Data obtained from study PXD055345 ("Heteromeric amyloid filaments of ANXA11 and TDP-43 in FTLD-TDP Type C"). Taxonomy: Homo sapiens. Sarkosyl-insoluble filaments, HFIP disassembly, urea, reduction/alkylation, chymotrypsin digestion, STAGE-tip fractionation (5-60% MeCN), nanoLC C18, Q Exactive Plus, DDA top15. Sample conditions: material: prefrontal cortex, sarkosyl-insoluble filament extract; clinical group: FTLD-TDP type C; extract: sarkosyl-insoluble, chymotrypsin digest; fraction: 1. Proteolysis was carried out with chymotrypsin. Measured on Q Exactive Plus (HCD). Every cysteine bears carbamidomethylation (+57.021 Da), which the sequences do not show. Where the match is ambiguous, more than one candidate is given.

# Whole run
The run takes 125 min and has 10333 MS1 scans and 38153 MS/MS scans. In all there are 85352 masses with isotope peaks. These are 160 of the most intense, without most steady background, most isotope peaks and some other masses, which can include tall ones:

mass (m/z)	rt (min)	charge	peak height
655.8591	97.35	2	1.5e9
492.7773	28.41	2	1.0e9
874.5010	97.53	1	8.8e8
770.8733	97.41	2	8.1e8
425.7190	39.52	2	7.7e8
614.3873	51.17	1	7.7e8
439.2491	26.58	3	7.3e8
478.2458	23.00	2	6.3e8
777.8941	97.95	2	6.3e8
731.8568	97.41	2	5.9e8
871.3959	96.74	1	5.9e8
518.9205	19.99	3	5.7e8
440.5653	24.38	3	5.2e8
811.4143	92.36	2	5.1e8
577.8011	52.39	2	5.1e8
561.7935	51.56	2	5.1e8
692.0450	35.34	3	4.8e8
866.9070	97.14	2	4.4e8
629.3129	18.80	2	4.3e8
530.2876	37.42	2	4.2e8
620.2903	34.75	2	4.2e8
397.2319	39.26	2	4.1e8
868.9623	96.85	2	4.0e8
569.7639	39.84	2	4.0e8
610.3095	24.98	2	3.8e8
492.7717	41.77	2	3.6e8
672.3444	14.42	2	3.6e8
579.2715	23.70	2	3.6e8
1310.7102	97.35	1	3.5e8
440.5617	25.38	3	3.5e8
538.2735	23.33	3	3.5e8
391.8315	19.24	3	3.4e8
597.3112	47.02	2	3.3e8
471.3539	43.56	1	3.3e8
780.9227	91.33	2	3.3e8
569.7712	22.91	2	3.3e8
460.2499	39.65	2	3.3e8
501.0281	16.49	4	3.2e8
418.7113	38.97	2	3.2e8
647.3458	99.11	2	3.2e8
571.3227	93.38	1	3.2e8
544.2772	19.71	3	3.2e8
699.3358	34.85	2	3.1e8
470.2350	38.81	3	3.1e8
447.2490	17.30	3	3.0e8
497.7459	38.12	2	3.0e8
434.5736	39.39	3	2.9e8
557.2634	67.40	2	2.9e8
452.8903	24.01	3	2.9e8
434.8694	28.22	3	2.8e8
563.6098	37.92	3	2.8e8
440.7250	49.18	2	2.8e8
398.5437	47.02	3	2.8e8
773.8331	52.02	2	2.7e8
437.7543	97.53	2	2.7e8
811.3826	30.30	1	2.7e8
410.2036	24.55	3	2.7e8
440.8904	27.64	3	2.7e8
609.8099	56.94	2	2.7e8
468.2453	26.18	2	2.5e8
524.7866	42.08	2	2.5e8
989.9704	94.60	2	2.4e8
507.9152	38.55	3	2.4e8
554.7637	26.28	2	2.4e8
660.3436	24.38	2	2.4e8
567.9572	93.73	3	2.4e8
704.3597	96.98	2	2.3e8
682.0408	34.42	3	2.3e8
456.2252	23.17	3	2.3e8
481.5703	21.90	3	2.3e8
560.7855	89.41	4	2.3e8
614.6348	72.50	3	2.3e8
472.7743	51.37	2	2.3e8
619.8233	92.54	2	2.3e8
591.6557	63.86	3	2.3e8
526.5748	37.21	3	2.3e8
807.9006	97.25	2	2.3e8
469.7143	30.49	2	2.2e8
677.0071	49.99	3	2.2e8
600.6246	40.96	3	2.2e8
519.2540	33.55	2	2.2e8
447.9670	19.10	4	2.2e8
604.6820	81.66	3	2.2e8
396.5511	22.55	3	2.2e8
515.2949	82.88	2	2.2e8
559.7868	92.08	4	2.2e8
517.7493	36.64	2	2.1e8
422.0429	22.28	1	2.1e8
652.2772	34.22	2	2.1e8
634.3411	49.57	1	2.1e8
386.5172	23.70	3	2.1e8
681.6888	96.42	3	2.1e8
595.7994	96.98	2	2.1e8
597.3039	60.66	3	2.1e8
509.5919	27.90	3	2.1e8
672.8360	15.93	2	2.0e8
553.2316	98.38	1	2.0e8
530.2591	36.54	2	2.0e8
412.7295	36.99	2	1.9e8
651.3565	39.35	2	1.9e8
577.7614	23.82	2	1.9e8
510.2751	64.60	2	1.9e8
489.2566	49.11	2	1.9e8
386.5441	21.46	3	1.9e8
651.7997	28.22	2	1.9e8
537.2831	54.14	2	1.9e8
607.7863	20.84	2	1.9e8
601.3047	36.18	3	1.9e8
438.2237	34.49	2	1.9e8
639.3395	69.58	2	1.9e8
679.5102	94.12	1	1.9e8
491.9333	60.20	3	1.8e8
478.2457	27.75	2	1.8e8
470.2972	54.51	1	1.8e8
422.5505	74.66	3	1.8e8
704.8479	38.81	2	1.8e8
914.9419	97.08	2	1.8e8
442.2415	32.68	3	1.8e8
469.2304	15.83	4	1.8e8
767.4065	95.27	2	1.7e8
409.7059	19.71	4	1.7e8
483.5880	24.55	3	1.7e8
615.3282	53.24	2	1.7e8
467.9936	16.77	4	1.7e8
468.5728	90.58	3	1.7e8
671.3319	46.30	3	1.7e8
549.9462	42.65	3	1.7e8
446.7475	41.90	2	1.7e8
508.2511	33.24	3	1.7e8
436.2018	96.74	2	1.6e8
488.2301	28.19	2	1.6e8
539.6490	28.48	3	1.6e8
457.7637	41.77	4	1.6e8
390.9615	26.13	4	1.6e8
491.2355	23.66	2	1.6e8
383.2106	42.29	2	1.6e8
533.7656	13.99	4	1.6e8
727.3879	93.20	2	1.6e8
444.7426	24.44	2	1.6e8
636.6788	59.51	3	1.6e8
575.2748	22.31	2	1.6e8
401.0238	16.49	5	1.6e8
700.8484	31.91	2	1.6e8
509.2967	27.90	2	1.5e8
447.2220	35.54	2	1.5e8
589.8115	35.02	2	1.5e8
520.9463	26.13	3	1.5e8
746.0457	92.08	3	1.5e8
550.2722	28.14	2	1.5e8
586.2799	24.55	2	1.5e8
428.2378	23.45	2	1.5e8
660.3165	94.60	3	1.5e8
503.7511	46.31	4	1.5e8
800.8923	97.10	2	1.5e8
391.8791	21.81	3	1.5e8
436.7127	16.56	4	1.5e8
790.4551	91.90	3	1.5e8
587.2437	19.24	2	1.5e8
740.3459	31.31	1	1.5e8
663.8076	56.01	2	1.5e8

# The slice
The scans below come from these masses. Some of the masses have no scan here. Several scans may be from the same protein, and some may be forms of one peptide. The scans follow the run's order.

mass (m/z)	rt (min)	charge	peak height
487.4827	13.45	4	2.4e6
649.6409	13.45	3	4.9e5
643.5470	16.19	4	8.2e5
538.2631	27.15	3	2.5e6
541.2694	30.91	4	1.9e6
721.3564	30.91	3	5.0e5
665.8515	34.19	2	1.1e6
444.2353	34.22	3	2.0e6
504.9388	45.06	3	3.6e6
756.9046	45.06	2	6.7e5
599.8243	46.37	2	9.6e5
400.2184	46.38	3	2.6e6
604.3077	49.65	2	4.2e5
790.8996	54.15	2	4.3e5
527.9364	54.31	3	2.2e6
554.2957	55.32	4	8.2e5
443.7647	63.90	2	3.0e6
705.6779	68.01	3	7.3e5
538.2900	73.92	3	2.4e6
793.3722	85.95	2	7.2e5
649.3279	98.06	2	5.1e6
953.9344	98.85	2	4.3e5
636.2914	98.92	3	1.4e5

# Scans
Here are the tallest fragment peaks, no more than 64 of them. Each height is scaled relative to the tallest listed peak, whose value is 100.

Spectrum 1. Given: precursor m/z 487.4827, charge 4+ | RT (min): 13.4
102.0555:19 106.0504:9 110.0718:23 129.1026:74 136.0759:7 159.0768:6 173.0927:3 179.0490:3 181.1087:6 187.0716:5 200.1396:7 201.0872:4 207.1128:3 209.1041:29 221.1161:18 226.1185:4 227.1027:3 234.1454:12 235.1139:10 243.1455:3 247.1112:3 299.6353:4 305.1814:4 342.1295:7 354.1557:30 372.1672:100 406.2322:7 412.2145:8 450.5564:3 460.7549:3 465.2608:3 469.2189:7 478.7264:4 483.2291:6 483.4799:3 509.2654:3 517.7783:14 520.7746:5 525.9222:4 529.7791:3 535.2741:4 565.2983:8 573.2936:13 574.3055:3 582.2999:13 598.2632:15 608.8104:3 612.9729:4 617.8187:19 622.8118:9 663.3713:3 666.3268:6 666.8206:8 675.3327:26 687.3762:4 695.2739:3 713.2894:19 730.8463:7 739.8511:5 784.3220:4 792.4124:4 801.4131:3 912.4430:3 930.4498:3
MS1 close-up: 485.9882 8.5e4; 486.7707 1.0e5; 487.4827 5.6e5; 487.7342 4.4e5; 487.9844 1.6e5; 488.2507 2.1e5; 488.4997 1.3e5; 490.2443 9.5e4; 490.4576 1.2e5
Peak identities: y1 = 106.0504, y2 = 234.1454, y3 = 305.1814, y4 = 406.2322, y5 = 535.2741, y6 = 663.3713, y7 = 792.4124, y8 2+ = 460.7549, y9 2+ = 517.7783, y10 2+ = 582.2999, y11 2+ = 617.8187, y11 3+ = 412.2145, y12 2+ = 675.3327, y12 3+ = 450.5564, y13 2+ = 739.8511, y14 3+ = 525.9222, b2 = 209.1041, b3 = 372.1672, b4 = 469.2189, b4 2+ = 235.1139, b5 = 598.2632, b5 2+ = 299.6353, b6 = 713.2894, b7 = 784.3220, y9-NH3 2+ = 509.2654, y10-H2O 2+ = 573.2936, y11-H2O 2+ = 608.8104, y12-H2O 2+ = 666.3268, y12-NH3 2+ = 666.8206, y13-H2O 2+ = 730.8463, b3-H2O = 354.1557, b6-H2O = 695.2739, a2 = 181.1087, precursor-NH3 4+ = 483.2291, int DA-CO = 159.0768, int TA = 173.0927, int DA = 187.0716, int AK = 200.1396, int AE = 201.0872, int PE = 227.1027, int NK = 243.1455, int PED = 342.1295, immonium E = 102.0555, immonium H = 110.0718, immonium Y = 136.0759, precursor-NH3 4+ isotope = 483.4799
Candidates, best first:
  HAYPEDAENKEKETAKS	99%
Protein: Chromobox protein homolog 5 (CBX5, P45973)

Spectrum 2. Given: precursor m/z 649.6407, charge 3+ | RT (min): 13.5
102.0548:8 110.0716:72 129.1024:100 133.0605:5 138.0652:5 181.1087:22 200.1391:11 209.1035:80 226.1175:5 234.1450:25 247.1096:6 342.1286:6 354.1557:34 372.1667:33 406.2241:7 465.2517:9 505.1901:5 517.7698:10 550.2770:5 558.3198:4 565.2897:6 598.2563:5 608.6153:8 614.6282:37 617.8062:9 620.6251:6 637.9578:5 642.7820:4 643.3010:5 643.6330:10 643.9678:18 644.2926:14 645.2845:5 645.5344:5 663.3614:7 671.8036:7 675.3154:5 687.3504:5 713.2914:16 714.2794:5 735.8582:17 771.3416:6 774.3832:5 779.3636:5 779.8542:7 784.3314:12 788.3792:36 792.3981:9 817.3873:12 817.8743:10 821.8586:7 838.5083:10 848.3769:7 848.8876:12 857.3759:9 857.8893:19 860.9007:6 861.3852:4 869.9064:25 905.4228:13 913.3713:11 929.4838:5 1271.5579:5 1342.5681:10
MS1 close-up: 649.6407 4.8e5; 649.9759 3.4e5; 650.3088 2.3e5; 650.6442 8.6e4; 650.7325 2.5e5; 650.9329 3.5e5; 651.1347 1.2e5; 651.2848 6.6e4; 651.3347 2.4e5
The same neutral mass as scan 1, at another charge and at about the same time. Recurring here: scan 1's b6, b7, y2, y4, y6, y7, y9 2+ and y11 2+.
Peak identities: y2 = 234.1450, y4 = 406.2241, y6 = 663.3614, y7 = 792.3981, y9 2+ = 517.7698, y11 2+ = 617.8062, y12 2+ = 675.3154, y14 2+ = 788.3792, y15 2+ = 869.9064, y16 2+ = 905.4228, b2 = 209.1035, b3 = 372.1667, b5 = 598.2563, b6 = 713.2914, b7 = 784.3314, b8 = 913.3713, b11 2+ = 642.7820, b13 2+ = 771.3416, b14 2+ = 821.8586, b15 2+ = 857.3759, y7-H2O = 774.3832, y14-H2O 2+ = 779.3636, y14-NH3 2+ = 779.8542, y15-H2O 2+ = 860.9007, y15-NH3 2+ = 861.3852, b3-H2O = 354.1557, b15-H2O 2+ = 848.3769, b15-NH3 2+ = 848.8876, a2 = 181.1087, precursor-H2O 3+ = 643.6330, precursor-NH3 3+ = 643.9678, int AK = 200.1391, int PED = 342.1286, int YPED = 505.1901, immonium E = 102.0548, immonium H = 110.0716
Candidates, best first:
  HAYPEDAENKEKETAKS	99%
Protein: Chromobox protein homolog 5 (CBX5, P45973)

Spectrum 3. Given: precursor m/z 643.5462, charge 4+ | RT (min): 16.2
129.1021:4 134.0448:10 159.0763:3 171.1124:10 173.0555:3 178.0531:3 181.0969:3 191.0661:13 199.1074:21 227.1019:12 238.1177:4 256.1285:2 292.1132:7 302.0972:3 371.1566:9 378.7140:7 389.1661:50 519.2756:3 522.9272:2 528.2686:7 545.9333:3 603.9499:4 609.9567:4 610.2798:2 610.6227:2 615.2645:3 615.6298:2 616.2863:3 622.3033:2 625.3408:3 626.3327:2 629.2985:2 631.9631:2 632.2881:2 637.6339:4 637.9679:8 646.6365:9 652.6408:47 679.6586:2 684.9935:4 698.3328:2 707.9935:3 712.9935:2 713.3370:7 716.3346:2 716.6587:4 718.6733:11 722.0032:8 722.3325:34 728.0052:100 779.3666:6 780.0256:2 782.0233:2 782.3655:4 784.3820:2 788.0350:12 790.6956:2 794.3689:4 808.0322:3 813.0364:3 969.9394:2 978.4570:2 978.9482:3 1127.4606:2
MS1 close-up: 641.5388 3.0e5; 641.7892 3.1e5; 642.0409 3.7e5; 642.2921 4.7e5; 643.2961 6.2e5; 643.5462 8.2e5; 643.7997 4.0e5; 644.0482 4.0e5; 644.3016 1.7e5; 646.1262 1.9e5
Peak identities: y1 = 134.0448, y2 = 191.0661, y3 = 292.1132, y4 = 389.1661, y6 = 615.2645, b6 2+ = 378.7140, b9 2+ = 528.2686, b13 3+ = 522.9272, b15 3+ = 609.9567, b16 2+ = 978.4570, b16 3+ = 652.6408, b17 3+ = 684.9935, b18 3+ = 728.0052, y2-H2O = 173.0555, y4-H2O = 371.1566, b16-NH3 2+ = 969.9394, int SA = 159.0763, int PT-CO = 171.1124, int PT-H2O = 181.0969, int PT = 199.1074, int EP = 227.1019, int PTG-H2O = 238.1177, int PTG = 256.1285
Candidates, best first:
  RRRSAEPSDREPECTQPEPTGD selected as M+1	90%
Protein: TBC1 domain family member 1 (TBC1D1, Q86TI0)

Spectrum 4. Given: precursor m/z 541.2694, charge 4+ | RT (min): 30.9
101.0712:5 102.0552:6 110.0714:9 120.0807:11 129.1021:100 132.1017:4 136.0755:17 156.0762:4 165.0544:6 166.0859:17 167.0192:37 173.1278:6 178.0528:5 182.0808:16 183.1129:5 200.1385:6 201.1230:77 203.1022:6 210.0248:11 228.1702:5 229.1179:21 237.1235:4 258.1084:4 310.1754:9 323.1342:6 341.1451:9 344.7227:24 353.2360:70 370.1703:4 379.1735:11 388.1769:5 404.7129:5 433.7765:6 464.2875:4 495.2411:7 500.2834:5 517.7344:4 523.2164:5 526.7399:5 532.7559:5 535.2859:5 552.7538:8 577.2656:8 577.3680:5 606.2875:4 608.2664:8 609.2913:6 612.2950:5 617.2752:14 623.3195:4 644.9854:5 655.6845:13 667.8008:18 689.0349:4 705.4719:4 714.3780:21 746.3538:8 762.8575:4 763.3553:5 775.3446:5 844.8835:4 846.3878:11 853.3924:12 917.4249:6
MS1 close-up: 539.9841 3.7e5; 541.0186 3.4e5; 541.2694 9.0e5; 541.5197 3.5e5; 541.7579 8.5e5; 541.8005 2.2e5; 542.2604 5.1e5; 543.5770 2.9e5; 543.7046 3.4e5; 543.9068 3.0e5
Peak identities: y1 = 182.0808, y2 = 310.1754, y5 = 609.2913, y6 = 746.3538, y8 2+ = 495.2411, y9 2+ = 552.7538, y10 2+ = 617.2752, y11 2+ = 667.8008, y15 2+ = 853.3924, y16 2+ = 917.4249, y17 3+ = 644.9854, b2 = 229.1179, b7 = 714.3780, y10-H2O 2+ = 608.2664, y15-NH3 2+ = 844.8835, a2 = 201.1230, immonium E = 102.0552, immonium H = 110.0714, immonium Y = 136.0755
Candidates, best first:
  DLVKSGNLTEDDKHNNAKY selected as M+1	99%
Protein: Plastin-3 (PLS3, P13797)

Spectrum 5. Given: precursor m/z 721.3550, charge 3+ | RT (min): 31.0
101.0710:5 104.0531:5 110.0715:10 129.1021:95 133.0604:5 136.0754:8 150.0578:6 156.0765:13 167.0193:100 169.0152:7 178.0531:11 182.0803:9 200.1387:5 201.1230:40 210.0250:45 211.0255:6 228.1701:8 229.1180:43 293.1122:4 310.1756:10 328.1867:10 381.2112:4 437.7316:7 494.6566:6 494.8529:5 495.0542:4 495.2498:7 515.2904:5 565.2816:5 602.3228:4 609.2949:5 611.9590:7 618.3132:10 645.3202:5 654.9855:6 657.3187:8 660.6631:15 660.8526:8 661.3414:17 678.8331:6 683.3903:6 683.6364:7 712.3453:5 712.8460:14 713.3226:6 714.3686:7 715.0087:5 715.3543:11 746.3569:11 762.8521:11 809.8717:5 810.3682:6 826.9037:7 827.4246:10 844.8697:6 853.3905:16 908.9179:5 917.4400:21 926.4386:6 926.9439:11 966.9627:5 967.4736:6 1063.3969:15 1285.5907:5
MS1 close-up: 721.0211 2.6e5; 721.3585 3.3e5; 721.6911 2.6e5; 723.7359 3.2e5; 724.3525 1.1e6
Peak identities: y1 = 182.0803, y2 = 310.1756, y3 = 381.2112, y4 = 495.2498, y5 = 609.2949, y6 = 746.3569, y7 2+ = 437.7316, y14 2+ = 809.8717, y15 2+ = 853.3905, y16 2+ = 917.4400, y16 3+ = 611.9590, y17 2+ = 966.9627, b2 = 229.1180, b3 = 328.1867, b7 = 714.3686, b17 2+ = 926.4386, y15-NH3 2+ = 844.8697, y16-NH3 2+ = 908.9179, a2 = 201.1230, precursor-H2O 3+ = 715.0087, precursor-NH3 3+ = 715.3543, immonium H = 110.0715, immonium Y = 136.0754, y14 2+ isotope = 810.3682, b17 2+ isotope = 926.9439
Candidates, best first:
  DLVKSGNLTEDDKHNNAKY selected as M+1	99%
Protein: Plastin-3 (PLS3, P13797)

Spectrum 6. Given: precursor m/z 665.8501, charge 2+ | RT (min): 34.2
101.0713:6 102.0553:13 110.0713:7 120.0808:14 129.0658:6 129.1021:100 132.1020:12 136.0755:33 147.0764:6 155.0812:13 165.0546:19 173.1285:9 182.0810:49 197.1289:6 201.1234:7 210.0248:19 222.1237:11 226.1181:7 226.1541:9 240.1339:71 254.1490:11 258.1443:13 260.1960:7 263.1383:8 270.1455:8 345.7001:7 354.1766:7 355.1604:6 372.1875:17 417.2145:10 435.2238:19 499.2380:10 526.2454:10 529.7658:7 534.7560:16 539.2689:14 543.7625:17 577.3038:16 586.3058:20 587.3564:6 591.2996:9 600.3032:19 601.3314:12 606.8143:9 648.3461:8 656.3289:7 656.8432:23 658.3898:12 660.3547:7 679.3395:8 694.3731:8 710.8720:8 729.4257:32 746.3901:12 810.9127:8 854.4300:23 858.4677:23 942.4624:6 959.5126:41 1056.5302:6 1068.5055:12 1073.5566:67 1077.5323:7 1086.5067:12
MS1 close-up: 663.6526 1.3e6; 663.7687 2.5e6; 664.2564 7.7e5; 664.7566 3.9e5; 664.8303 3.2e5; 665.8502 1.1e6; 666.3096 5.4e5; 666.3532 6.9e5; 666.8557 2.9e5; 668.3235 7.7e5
Peak identities: y1 = 132.1020, y5 = 587.3564, y6 = 658.3898, y7 = 729.4257, y8 = 858.4677, y9 = 959.5126, y10 = 1073.5566, y11 2+ = 601.3314, b2 = 258.1443, b3 = 372.1875, b10 = 1086.5067, b10 2+ = 543.7625, b11 2+ = 600.3032, y10-NH3 = 1056.5302, b2-H2O = 240.1339, b3-H2O = 354.1766, b3-NH3 = 355.1604, b9-H2O 2+ = 499.2380, b10-H2O = 1068.5055, b10-H2O 2+ = 534.7560, b11-H2O 2+ = 591.2996, a1 = 102.0553, precursor-H2O 2+ = 656.8432
Candidates, best first:
  EKNTEAARDAIL	99%
Protein: Vigilin (HDLBP, Q00341)

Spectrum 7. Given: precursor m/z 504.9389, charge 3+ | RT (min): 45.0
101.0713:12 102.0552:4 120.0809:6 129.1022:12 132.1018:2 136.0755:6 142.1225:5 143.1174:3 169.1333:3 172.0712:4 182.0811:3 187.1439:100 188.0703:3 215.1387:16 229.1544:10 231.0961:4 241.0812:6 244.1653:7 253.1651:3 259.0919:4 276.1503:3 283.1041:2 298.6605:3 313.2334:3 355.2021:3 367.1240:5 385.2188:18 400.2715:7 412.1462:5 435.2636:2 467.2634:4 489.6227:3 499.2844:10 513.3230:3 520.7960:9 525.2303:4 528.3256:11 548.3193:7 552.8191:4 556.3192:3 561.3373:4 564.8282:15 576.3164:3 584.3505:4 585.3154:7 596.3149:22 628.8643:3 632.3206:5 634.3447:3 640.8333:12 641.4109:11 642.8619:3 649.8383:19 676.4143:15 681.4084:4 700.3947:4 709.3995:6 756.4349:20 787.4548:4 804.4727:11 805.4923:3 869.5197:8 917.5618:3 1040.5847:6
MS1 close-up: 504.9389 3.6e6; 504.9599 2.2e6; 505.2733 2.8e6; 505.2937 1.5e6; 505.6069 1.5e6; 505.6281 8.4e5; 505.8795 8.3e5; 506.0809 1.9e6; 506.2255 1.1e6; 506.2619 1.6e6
Peak identities: y2 = 244.1653, y4 = 528.3256, y5 = 641.4109, y6 = 756.4349, y7 = 869.5197, y7 2+ = 435.2636, y9 = 1040.5847, y9 2+ = 520.7960, y10 2+ = 585.3154, y11 2+ = 649.8383, b2 = 215.1387, y1-H2O = 129.1022, y10-H2O 2+ = 576.3164, y11-H2O 2+ = 640.8333, a2 = 187.1439, int GN = 172.0712, int EE-CO = 231.0961, int EE-H2O = 241.0812, int EE = 259.0919, immonium Q = 101.0713, immonium E = 102.0552
Candidates, best first:
  TIEEGNLDIQRPK	99%
Protein: Nuclear inhibitor of protein phosphatase 1 (PPP1R8, Q12972)

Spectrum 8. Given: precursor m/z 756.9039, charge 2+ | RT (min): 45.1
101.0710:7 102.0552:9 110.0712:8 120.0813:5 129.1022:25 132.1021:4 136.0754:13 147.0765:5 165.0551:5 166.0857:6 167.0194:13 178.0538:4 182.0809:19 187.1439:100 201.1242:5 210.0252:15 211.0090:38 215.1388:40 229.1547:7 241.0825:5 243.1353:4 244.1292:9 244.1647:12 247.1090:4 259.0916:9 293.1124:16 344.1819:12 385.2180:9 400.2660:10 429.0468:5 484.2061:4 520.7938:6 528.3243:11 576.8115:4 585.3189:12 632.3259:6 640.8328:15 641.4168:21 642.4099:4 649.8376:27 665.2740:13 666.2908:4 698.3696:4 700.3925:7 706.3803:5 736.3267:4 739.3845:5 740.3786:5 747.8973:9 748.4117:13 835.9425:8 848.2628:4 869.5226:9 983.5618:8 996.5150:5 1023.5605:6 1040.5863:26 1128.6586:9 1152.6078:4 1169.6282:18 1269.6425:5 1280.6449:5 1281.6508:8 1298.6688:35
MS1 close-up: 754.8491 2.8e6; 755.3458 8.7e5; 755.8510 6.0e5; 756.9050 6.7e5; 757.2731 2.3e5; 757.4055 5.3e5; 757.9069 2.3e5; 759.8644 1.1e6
Same neutral mass as scan 7, in a different charge state and at about the same time. Recurring here: that scan's b2, y2, y4, y7, y9, y9 2+, y10 2+ and y11 2+.
Peak identities: y2 = 244.1647, y3 = 400.2660, y4 = 528.3243, y7 = 869.5226, y8 = 983.5618, y9 = 1040.5863, y9 2+ = 520.7938, y10 = 1169.6282, y10 2+ = 585.3189, y11 = 1298.6688, y11 2+ = 649.8376, y12 2+ = 706.3803, b2 = 215.1388, b3 = 344.1819, b11 = 1269.6425, y1-H2O = 129.1022, y9-NH3 = 1023.5605, y10-NH3 = 1152.6078, y11-NH3 = 1281.6508, y11-H2O 2+ = 640.8328, a2 = 187.1439, precursor-H2O 2+ = 747.8973, int EE-H2O = 241.0825, int IE = 243.1353, int EE = 259.0916, immonium Q = 101.0710, immonium E = 102.0552
Candidates, best first:
  TIEEGNLDIQRPK	99%
Protein: Nuclear inhibitor of protein phosphatase 1 (PPP1R8, Q12972)

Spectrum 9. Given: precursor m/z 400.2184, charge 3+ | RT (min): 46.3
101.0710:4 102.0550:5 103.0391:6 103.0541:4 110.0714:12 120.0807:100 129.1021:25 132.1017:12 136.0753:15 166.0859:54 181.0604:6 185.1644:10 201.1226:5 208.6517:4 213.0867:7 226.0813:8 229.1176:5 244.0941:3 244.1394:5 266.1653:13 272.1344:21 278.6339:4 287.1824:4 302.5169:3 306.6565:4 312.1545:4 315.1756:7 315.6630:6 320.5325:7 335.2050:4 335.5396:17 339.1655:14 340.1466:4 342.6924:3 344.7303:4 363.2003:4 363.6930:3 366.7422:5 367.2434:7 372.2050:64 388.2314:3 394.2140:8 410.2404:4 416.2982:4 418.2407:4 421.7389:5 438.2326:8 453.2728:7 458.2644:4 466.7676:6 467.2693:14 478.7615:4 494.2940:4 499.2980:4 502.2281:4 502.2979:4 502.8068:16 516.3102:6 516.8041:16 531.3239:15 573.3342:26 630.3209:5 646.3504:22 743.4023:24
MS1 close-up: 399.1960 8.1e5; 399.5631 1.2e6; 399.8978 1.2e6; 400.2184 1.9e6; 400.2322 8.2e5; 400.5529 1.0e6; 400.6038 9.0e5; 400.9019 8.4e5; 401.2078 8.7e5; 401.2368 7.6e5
Peak identities: y1 = 132.1017, y3 = 416.2982, y3 2+ = 208.6517, y4 = 531.3239, y4 2+ = 266.1653, y5 = 646.3504, y6 = 743.4023, y6 2+ = 372.2050, y7 2+ = 421.7389, b2 = 244.0941, y6-H2O 2+ = 363.2003, y6-NH3 2+ = 363.6930, b2-H2O = 226.0813, b3-H2O = 339.1655, b3-NH3 = 340.1466, b4-H2O = 438.2326, a1 = 101.0710, precursor-H2O 3+ = 394.2140, int VPD = 312.1545
Candidates, best first:
  QDLVPDDRKL	99%
Protein: Zinc finger protein 512 (ZNF512, Q96ME7)

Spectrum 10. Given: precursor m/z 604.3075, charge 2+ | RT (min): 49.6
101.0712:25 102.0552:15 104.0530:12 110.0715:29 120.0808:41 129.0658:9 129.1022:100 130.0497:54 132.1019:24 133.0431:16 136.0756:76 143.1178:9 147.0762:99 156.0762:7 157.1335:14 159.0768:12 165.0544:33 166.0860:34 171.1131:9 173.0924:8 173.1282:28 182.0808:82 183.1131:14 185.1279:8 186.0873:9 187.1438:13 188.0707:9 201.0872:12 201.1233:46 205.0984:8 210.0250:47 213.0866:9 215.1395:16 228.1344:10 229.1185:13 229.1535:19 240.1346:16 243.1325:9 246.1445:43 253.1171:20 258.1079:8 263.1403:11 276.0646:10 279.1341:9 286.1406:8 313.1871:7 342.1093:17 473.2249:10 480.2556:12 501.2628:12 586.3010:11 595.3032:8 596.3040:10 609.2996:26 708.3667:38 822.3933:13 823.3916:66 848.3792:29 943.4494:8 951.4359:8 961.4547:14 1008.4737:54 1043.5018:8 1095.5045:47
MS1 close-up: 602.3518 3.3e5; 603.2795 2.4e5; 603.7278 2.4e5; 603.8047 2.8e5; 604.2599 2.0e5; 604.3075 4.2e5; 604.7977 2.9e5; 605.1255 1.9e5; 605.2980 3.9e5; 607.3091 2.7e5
Peak identities: no ion series assigned
Candidates, best first: none found

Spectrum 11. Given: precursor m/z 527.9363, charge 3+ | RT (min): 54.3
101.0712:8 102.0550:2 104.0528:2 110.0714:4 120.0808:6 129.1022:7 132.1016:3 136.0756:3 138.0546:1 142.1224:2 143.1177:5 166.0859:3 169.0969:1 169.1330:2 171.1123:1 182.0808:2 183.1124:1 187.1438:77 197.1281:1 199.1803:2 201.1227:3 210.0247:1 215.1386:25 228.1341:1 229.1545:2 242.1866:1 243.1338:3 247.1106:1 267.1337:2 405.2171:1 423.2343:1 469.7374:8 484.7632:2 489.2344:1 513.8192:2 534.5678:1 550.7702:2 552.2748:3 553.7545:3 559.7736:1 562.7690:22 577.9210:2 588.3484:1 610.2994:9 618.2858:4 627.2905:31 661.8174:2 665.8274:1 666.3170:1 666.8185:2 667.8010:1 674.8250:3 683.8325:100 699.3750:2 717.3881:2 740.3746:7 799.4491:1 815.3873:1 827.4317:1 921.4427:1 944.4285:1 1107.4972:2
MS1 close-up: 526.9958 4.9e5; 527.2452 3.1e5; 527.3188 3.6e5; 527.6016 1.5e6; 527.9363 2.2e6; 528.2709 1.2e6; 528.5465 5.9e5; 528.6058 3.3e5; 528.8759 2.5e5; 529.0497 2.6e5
Peak identities: y1 = 166.0859, y2 = 267.1337, y3 = 423.2343, y4 = 552.2748, y7 2+ = 469.7374, y9 2+ = 562.7690, y10 2+ = 627.2905, y11 2+ = 683.8325, y12 2+ = 740.3746, b2 = 215.1386, y7-NH3 = 921.4427, y9-NH3 = 1107.4972, y10-H2O 2+ = 618.2858, y11-H2O 2+ = 674.8250, b2-H2O = 197.1281, a2 = 187.1438, int LE = 243.1338, immonium E = 102.0550, immonium F = 120.0808
Candidates, best first:
  TLLEGETREERTF selected as M+1	99%
Protein: Plastin-3 (PLS3, P13797)

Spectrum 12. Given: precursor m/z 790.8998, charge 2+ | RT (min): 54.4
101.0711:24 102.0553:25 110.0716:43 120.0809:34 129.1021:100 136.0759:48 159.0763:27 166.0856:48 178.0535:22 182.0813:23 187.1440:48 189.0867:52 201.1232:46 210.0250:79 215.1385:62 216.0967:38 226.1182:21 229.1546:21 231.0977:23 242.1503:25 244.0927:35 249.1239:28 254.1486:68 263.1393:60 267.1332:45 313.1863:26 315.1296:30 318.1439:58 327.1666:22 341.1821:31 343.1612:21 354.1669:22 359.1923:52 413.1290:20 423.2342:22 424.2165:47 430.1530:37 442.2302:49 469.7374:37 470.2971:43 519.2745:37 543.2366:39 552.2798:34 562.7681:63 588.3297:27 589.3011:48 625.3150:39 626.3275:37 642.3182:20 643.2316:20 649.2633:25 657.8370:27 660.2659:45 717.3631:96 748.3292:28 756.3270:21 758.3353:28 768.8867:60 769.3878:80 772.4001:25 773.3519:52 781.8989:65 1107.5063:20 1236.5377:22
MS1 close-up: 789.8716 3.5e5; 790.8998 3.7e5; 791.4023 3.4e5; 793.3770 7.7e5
Peak identities: y1 = 166.0856, y2 = 267.1332, y3 = 423.2342, y4 = 552.2798, y7 2+ = 469.7374, y9 2+ = 562.7681, b2 = 215.1385, b11 2+ = 657.8370, y2-H2O = 249.1239, y9-NH3 = 1107.5063, y10-NH3 = 1236.5377, b6-H2O = 625.3150, b8-NH3 2+ = 442.2302, a2 = 187.1440, precursor-H2O 2+ = 781.8989, immonium E = 102.0553, immonium F = 120.0809
Candidates, best first:
  TLLEGETREERTF	99%
Protein: Plastin-3 (PLS3, P13797)

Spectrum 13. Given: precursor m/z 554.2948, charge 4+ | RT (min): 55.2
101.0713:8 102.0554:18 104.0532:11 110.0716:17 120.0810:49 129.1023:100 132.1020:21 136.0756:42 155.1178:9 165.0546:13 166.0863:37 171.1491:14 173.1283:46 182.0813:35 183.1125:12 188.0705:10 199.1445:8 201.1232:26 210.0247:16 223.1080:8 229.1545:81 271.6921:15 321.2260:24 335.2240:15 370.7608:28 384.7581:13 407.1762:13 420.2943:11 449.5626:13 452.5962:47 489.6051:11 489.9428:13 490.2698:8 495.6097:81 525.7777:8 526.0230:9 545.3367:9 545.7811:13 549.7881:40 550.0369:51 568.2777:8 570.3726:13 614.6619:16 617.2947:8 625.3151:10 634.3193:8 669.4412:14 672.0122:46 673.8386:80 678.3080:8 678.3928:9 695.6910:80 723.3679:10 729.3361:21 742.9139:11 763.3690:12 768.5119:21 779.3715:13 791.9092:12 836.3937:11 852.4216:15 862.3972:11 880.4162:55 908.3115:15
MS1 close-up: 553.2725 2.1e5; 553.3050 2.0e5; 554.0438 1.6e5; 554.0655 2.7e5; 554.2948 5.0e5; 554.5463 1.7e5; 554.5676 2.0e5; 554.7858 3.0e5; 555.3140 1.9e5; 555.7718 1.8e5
Peak identities: y1 = 132.1020, y11 2+ = 678.3928, y11 3+ = 452.5962, y12 2+ = 742.9139, y12 3+ = 495.6097, y15 3+ = 614.6619, y17 3+ = 672.0122, y18 3+ = 695.6910, b7 = 729.3361, y13-NH3 2+ = 791.9092, b2-NH3 = 183.1125, b3-H2O 2+ = 120.0810, precursor-NH3 4+ = 549.7881, immonium E = 102.0554, precursor-NH3 4+ isotope = 550.0369
Candidates, best first:
  KAGDEIDEPSERERLRTVL selected as M+1	80%
  other	20%
Protein: Zinc finger protein 512 (ZNF512, Q96ME7), if the peptide is right

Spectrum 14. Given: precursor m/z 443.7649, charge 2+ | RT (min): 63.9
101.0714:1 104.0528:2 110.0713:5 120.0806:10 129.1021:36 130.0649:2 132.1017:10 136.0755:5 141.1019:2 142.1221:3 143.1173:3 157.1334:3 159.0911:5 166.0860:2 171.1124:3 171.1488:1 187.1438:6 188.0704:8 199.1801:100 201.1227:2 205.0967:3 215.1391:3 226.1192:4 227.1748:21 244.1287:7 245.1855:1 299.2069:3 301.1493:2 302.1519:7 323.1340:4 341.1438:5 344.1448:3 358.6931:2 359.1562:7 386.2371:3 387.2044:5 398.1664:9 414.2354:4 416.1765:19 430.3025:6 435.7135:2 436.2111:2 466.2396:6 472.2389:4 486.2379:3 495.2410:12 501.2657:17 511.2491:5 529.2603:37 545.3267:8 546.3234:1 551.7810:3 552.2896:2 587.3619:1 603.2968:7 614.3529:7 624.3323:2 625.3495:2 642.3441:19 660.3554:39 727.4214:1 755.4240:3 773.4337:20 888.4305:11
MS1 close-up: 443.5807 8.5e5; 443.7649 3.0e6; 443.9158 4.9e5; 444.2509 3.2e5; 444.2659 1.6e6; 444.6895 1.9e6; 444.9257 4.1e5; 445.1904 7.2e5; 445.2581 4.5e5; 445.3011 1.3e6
Peak identities: y1 = 132.1017, y2 = 245.1855, y4 = 430.3025, y5 = 545.3267, y6 = 660.3554, y7 = 773.4337, b2 = 227.1748, b6 = 642.3441, b7 = 755.4240, b6-H2O = 624.3323, a2 = 199.1801, a6 = 614.3529, int GI-CO = 143.1173, int GI = 171.1124, int DK = 244.1287, int KGI = 299.2069, int DKG = 301.1493, int IDD = 344.1448, int DDK = 359.1562, int DKGI = 414.2354, int DDKG = 416.1765, int IDDK = 472.2389
Candidates, best first:
  IIDDKGIL	99%
Protein: Peroxiredoxin-1 (PRDX1, Q06830) (or a close relative)

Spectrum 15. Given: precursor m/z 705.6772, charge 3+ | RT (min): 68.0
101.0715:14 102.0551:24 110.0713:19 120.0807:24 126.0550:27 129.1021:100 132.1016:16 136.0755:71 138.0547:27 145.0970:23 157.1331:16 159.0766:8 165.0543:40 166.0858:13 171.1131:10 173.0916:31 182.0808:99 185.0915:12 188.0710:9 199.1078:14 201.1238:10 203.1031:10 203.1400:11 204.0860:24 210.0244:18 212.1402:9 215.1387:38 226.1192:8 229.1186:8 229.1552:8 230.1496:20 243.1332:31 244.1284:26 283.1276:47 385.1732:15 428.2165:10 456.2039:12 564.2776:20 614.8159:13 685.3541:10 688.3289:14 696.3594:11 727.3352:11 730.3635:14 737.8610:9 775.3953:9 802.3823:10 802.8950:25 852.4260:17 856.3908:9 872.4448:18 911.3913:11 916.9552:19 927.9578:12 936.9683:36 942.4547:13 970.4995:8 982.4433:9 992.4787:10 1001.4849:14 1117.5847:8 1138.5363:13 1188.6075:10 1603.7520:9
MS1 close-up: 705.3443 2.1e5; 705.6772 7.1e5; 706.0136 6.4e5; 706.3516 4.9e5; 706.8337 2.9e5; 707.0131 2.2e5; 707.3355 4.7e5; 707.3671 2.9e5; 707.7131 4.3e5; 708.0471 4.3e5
Peak identities: y1 = 182.0808, y2 = 283.1276, b2 = 230.1496, b7 = 685.3541, b15 2+ = 802.8950, b16 2+ = 852.4260, b17 2+ = 916.9552, b2-H2O = 212.1402, int PTAD = 385.1732, immonium Q = 101.0715, immonium E = 102.0551, immonium H = 110.0713, immonium Y = 136.0755
Candidates, best first:
  TKPTADAPSLLQHDEVETY	90%
Protein: Thimet oligopeptidase (THOP1, P52888)

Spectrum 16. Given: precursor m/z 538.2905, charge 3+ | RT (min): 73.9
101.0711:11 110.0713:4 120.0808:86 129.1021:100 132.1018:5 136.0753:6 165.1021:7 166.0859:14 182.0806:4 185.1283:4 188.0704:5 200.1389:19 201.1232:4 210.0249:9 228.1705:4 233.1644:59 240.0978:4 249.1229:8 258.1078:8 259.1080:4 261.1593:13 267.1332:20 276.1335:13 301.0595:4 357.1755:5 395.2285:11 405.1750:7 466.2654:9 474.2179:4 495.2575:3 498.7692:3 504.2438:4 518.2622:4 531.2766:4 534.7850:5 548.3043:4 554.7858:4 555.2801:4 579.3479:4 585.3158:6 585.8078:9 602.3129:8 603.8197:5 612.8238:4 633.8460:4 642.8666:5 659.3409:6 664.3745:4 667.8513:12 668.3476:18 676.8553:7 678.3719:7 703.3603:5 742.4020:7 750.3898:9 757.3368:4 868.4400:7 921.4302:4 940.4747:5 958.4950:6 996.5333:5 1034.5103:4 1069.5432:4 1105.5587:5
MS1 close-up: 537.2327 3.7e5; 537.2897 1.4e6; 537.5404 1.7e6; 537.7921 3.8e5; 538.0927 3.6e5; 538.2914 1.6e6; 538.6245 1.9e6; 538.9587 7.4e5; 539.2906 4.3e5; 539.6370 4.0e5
Peak identities: y1 = 166.0859, y2 = 267.1332, y3 = 395.2285, y4 = 466.2654, y5 = 579.3479, y8 = 868.4400, y9 = 996.5333, y9 2+ = 498.7692, y10 2+ = 548.3043, y11 2+ = 612.8238, y12 2+ = 676.8553, y13 2+ = 750.3898, b2 = 261.1593, b4 = 518.2622, b9 = 1034.5103, y2-H2O = 249.1229, y11-H2O 2+ = 603.8197, y12-H2O 2+ = 667.8513, y12-NH3 2+ = 668.3476, a2 = 233.1644, int IA = 185.1283, int AK = 200.1389, int VK = 228.1705, int QE-H2O = 240.0978, int QE = 258.1078, int FQ = 276.1335, int QEV = 357.1755, int FQE = 405.1750, int FQEV = 504.2438, immonium Q = 101.0711, immonium F = 120.0808
Candidates, best first:
  IFQEVKSSDIAKTF	99%
Protein: Plastin-3 (PLS3, P13797)

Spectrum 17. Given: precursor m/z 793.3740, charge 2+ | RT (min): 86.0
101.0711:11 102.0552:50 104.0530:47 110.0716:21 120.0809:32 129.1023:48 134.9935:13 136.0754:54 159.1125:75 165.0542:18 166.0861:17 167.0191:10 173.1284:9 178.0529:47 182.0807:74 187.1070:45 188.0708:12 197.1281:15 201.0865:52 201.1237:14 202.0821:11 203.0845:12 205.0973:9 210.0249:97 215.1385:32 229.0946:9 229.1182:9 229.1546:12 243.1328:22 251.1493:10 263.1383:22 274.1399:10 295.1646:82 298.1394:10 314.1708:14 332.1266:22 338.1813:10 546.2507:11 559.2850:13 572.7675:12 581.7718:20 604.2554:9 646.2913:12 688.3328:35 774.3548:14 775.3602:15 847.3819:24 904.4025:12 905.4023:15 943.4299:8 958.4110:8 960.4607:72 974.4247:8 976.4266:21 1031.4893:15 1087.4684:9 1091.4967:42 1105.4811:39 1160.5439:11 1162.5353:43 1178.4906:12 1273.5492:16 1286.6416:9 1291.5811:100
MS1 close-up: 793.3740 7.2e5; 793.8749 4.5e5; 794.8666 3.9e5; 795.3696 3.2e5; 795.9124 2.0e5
Peak identities: y1 = 182.0807, y2 = 295.1646, b2 = 187.1070, b3 = 274.1399, b6 = 604.2554, b8 = 847.3819, b9 = 960.4607, b10 = 1091.4967, b10 2+ = 546.2507, b11 = 1162.5353, b11 2+ = 581.7718, b12 = 1291.5811, b12 2+ = 646.2913, b9-NH3 = 943.4299, b11-H2O 2+ = 572.7675, a2 = 159.1125, int AE = 201.0865, int DI-CO = 201.1237, int SN = 202.0821, int MA = 203.0845, int EI-CO = 215.1385, int DI = 229.1182, int EI = 243.1328, int AEI = 314.1708, int MAE = 332.1266, immonium E = 102.0552, immonium M = 104.0530, immonium Y = 136.0754
Candidates, best first:
  SVSNSEKDIMAEIY	99%
Protein: Cathepsin B (CTSB, P07858)

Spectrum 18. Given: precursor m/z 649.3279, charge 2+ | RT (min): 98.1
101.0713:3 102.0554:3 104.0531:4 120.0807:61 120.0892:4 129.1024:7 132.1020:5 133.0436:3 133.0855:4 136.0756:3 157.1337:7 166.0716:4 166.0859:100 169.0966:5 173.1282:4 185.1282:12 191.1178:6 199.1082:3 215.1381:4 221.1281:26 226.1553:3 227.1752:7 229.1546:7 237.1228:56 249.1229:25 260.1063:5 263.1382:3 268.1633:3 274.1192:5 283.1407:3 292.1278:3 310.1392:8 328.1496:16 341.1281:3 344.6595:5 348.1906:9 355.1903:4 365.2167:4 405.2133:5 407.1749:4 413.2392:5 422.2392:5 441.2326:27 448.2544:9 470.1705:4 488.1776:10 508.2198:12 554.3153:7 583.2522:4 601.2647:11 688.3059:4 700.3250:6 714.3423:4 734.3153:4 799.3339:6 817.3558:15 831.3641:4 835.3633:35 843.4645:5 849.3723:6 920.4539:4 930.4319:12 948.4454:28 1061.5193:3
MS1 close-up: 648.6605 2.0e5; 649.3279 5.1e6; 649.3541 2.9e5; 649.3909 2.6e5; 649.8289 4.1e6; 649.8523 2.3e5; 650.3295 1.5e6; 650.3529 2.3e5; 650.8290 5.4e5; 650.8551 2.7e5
Peak identities: y1 = 166.0859, y2 = 237.1228, b2 = 249.1229, b3 = 348.1906, b4 = 508.2198, b7 = 835.3633, b8 = 948.4454, b6-H2O = 688.3059, b7-H2O = 817.3558, b8-H2O = 930.4319, a2 = 221.1281, a8 = 920.4539, int IA-CO = 157.1337, int IA = 185.1282, int PT = 199.1082, int II = 227.1752, int VC = 260.1063, int PTE-H2O = 310.1392, int PTE = 328.1496, int FVC = 407.1749, int PTEI = 441.2326, int CPTE = 488.1776, int PTEII = 554.3153, immonium E = 102.0554, immonium F = 120.0807, immonium C(cam) = 133.0436
Candidates, best first:
  TFVCPTEIIAF	99%
Protein: Peroxiredoxin-1 (PRDX1, Q06830) (or a close relative)

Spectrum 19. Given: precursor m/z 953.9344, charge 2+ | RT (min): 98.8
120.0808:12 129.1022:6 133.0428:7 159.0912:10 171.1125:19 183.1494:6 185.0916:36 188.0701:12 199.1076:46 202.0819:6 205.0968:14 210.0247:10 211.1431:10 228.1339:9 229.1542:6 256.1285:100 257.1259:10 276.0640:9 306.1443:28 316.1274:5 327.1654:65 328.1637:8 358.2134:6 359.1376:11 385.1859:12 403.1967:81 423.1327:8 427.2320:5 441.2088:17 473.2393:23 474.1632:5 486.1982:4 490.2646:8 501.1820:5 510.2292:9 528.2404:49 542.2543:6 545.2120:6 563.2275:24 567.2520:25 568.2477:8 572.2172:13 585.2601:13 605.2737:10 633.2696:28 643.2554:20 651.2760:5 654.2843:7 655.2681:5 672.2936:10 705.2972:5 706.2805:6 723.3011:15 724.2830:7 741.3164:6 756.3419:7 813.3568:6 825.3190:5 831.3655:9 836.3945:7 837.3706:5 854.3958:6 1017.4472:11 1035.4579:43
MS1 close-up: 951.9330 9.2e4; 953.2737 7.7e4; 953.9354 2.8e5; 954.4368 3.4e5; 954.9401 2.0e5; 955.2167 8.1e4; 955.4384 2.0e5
Peak identities: y1 = 205.0968, y2 = 306.1443, y3 = 403.1967, y4 = 563.2275, y6 = 825.3190, y8 = 1035.4579, b2 = 185.0916, b3 = 256.1285, b4 = 327.1654, b5 = 441.2088, b6 = 528.2404, b7 = 585.2601, b8 = 672.2936, y3-H2O = 385.1859, y4-H2O = 545.2120, y8-H2O = 1017.4472, b6-H2O = 510.2292, b7-H2O = 567.2520, b8-H2O = 654.2843, b8-NH3 = 655.2681, b9-H2O = 741.3164, b10-H2O = 854.3958, a3 = 228.1339, int PT-CO = 171.1125, int LP-CO = 183.1494, int PT = 199.1076, int NS = 202.0819, int LP = 211.1431, int AAN = 257.1259, int DC = 276.0640, int AAAN = 328.1637, int PLF = 358.2134, int CPT = 359.1376, int FDC = 423.1327, int PLFD = 473.2393, int DCPT = 474.1632, int PLFDC = 633.2696, immonium F = 120.0808, immonium C(cam) = 133.0428, immonium W = 159.0912
Candidates, best first:
  [Acetyl]-AAAANSGSSLPLFDCPTW	99%
Protein: Nuclear inhibitor of protein phosphatase 1 (PPP1R8, Q12972)

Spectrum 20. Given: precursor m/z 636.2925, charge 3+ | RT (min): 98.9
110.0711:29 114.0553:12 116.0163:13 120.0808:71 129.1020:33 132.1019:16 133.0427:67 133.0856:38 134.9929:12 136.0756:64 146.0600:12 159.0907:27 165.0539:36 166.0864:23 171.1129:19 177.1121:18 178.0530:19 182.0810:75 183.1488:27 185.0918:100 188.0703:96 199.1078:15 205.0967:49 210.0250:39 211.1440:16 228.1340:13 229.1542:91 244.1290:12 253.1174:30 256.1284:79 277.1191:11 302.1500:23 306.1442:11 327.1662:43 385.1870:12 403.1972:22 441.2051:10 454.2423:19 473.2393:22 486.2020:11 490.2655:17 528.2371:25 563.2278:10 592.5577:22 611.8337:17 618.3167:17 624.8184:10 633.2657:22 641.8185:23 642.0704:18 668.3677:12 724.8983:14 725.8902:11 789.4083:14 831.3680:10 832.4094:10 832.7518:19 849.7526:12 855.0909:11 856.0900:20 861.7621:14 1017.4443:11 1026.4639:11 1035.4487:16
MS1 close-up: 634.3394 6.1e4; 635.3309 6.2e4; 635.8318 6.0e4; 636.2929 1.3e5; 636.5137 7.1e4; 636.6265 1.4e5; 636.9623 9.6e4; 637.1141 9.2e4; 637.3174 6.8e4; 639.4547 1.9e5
Same neutral mass as scan 19, at another charge and at about the same time. The peaks in common include scan 19's b4, b5, b6, y1, y2, y3, y4 and y8.
Peak identities: y1 = 205.0967, y2 = 306.1442, y3 = 403.1972, y4 = 563.2278, y8 = 1035.4487, b1 = 114.0553, b2 = 185.0918, b3 = 256.1284, b4 = 327.1662, b5 = 441.2051, b6 = 528.2371, y3-H2O = 385.1870, y8-H2O = 1017.4443, a3 = 228.1340, int PLFD = 473.2393, int PLFDC = 633.2657, immonium F = 120.0808, immonium C(cam) = 133.0427, immonium W = 159.0907
Candidates, best first:
  [Acetyl]-AAAANSGSSLPLFDCPTW	99%
Protein: Nuclear inhibitor of protein phosphatase 1 (PPP1R8, Q12972)

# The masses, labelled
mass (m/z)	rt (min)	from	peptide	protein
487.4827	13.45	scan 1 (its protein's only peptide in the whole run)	HAYPEDAENKEKETAKS	CBX5 (rests on one peptide)
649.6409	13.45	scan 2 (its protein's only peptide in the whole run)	HAYPEDAENKEKETAKS	CBX5 (rests on one peptide)
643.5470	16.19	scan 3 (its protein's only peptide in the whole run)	RRRSAEPSDREPECTQPEPTGD selected as M+1	TBC1D1 (rests on one peptide)
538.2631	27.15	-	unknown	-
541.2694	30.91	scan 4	DLVKSGNLTEDDKHNNAKY selected as M+1	PLS3
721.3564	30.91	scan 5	DLVKSGNLTEDDKHNNAKY selected as M+1	PLS3
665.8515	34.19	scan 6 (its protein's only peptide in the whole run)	EKNTEAARDAIL	HDLBP (rests on one peptide)
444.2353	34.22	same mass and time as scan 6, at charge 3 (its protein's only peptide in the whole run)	EKNTEAARDAIL	HDLBP (rests on one peptide)
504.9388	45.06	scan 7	TIEEGNLDIQRPK	PPP1R8
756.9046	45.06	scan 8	TIEEGNLDIQRPK	PPP1R8
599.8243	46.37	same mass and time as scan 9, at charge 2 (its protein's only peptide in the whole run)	QDLVPDDRKL	ZNF512 (rests on one peptide)
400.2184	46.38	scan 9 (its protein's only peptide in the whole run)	QDLVPDDRKL	ZNF512 (rests on one peptide)
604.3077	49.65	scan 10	unknown	-
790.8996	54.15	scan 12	TLLEGETREERTF	PLS3
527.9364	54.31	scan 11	TLLEGETREERTF selected as M+1	PLS3
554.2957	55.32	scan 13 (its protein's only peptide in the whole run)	KAGDEIDEPSERERLRTVL selected as M+1 (uncertain)	ZNF512, if the peptide is right (rests on one peptide)
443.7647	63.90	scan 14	IIDDKGIL	PRDX1 (or a close relative)
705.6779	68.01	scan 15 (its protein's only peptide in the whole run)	TKPTADAPSLLQHDEVETY	THOP1 (rests on one peptide)
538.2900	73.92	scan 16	IFQEVKSSDIAKTF	PLS3
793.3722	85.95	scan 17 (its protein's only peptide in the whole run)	SVSNSEKDIMAEIY	CTSB (rests on one peptide)
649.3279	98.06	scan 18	TFVCPTEIIAF	PRDX1 (or a close relative)
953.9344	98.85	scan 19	[Acetyl]-AAAANSGSSLPLFDCPTW	PPP1R8
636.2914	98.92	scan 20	[Acetyl]-AAAANSGSSLPLFDCPTW	PPP1R8

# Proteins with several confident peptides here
- Scans 4, 5, 11, 12 and 16: 3 peptides of Plastin-3 (PLS3, P13797). These scans cover residues 80-93, 391-403 and 570-588 of its 630 residues.
- Scans 7, 8, 19 and 20: 2 peptides of Nuclear inhibitor of protein phosphatase 1 (PPP1R8, Q12972). These scans cover residues 2-19 and 181-193 of its 351 residues.
- Scans 14 and 18: 2 peptides of Peroxiredoxin-1 (PRDX1, Q06830). These scans cover residues 49-59 and 132-139 of its 199 residues. Each could also come from a close relative.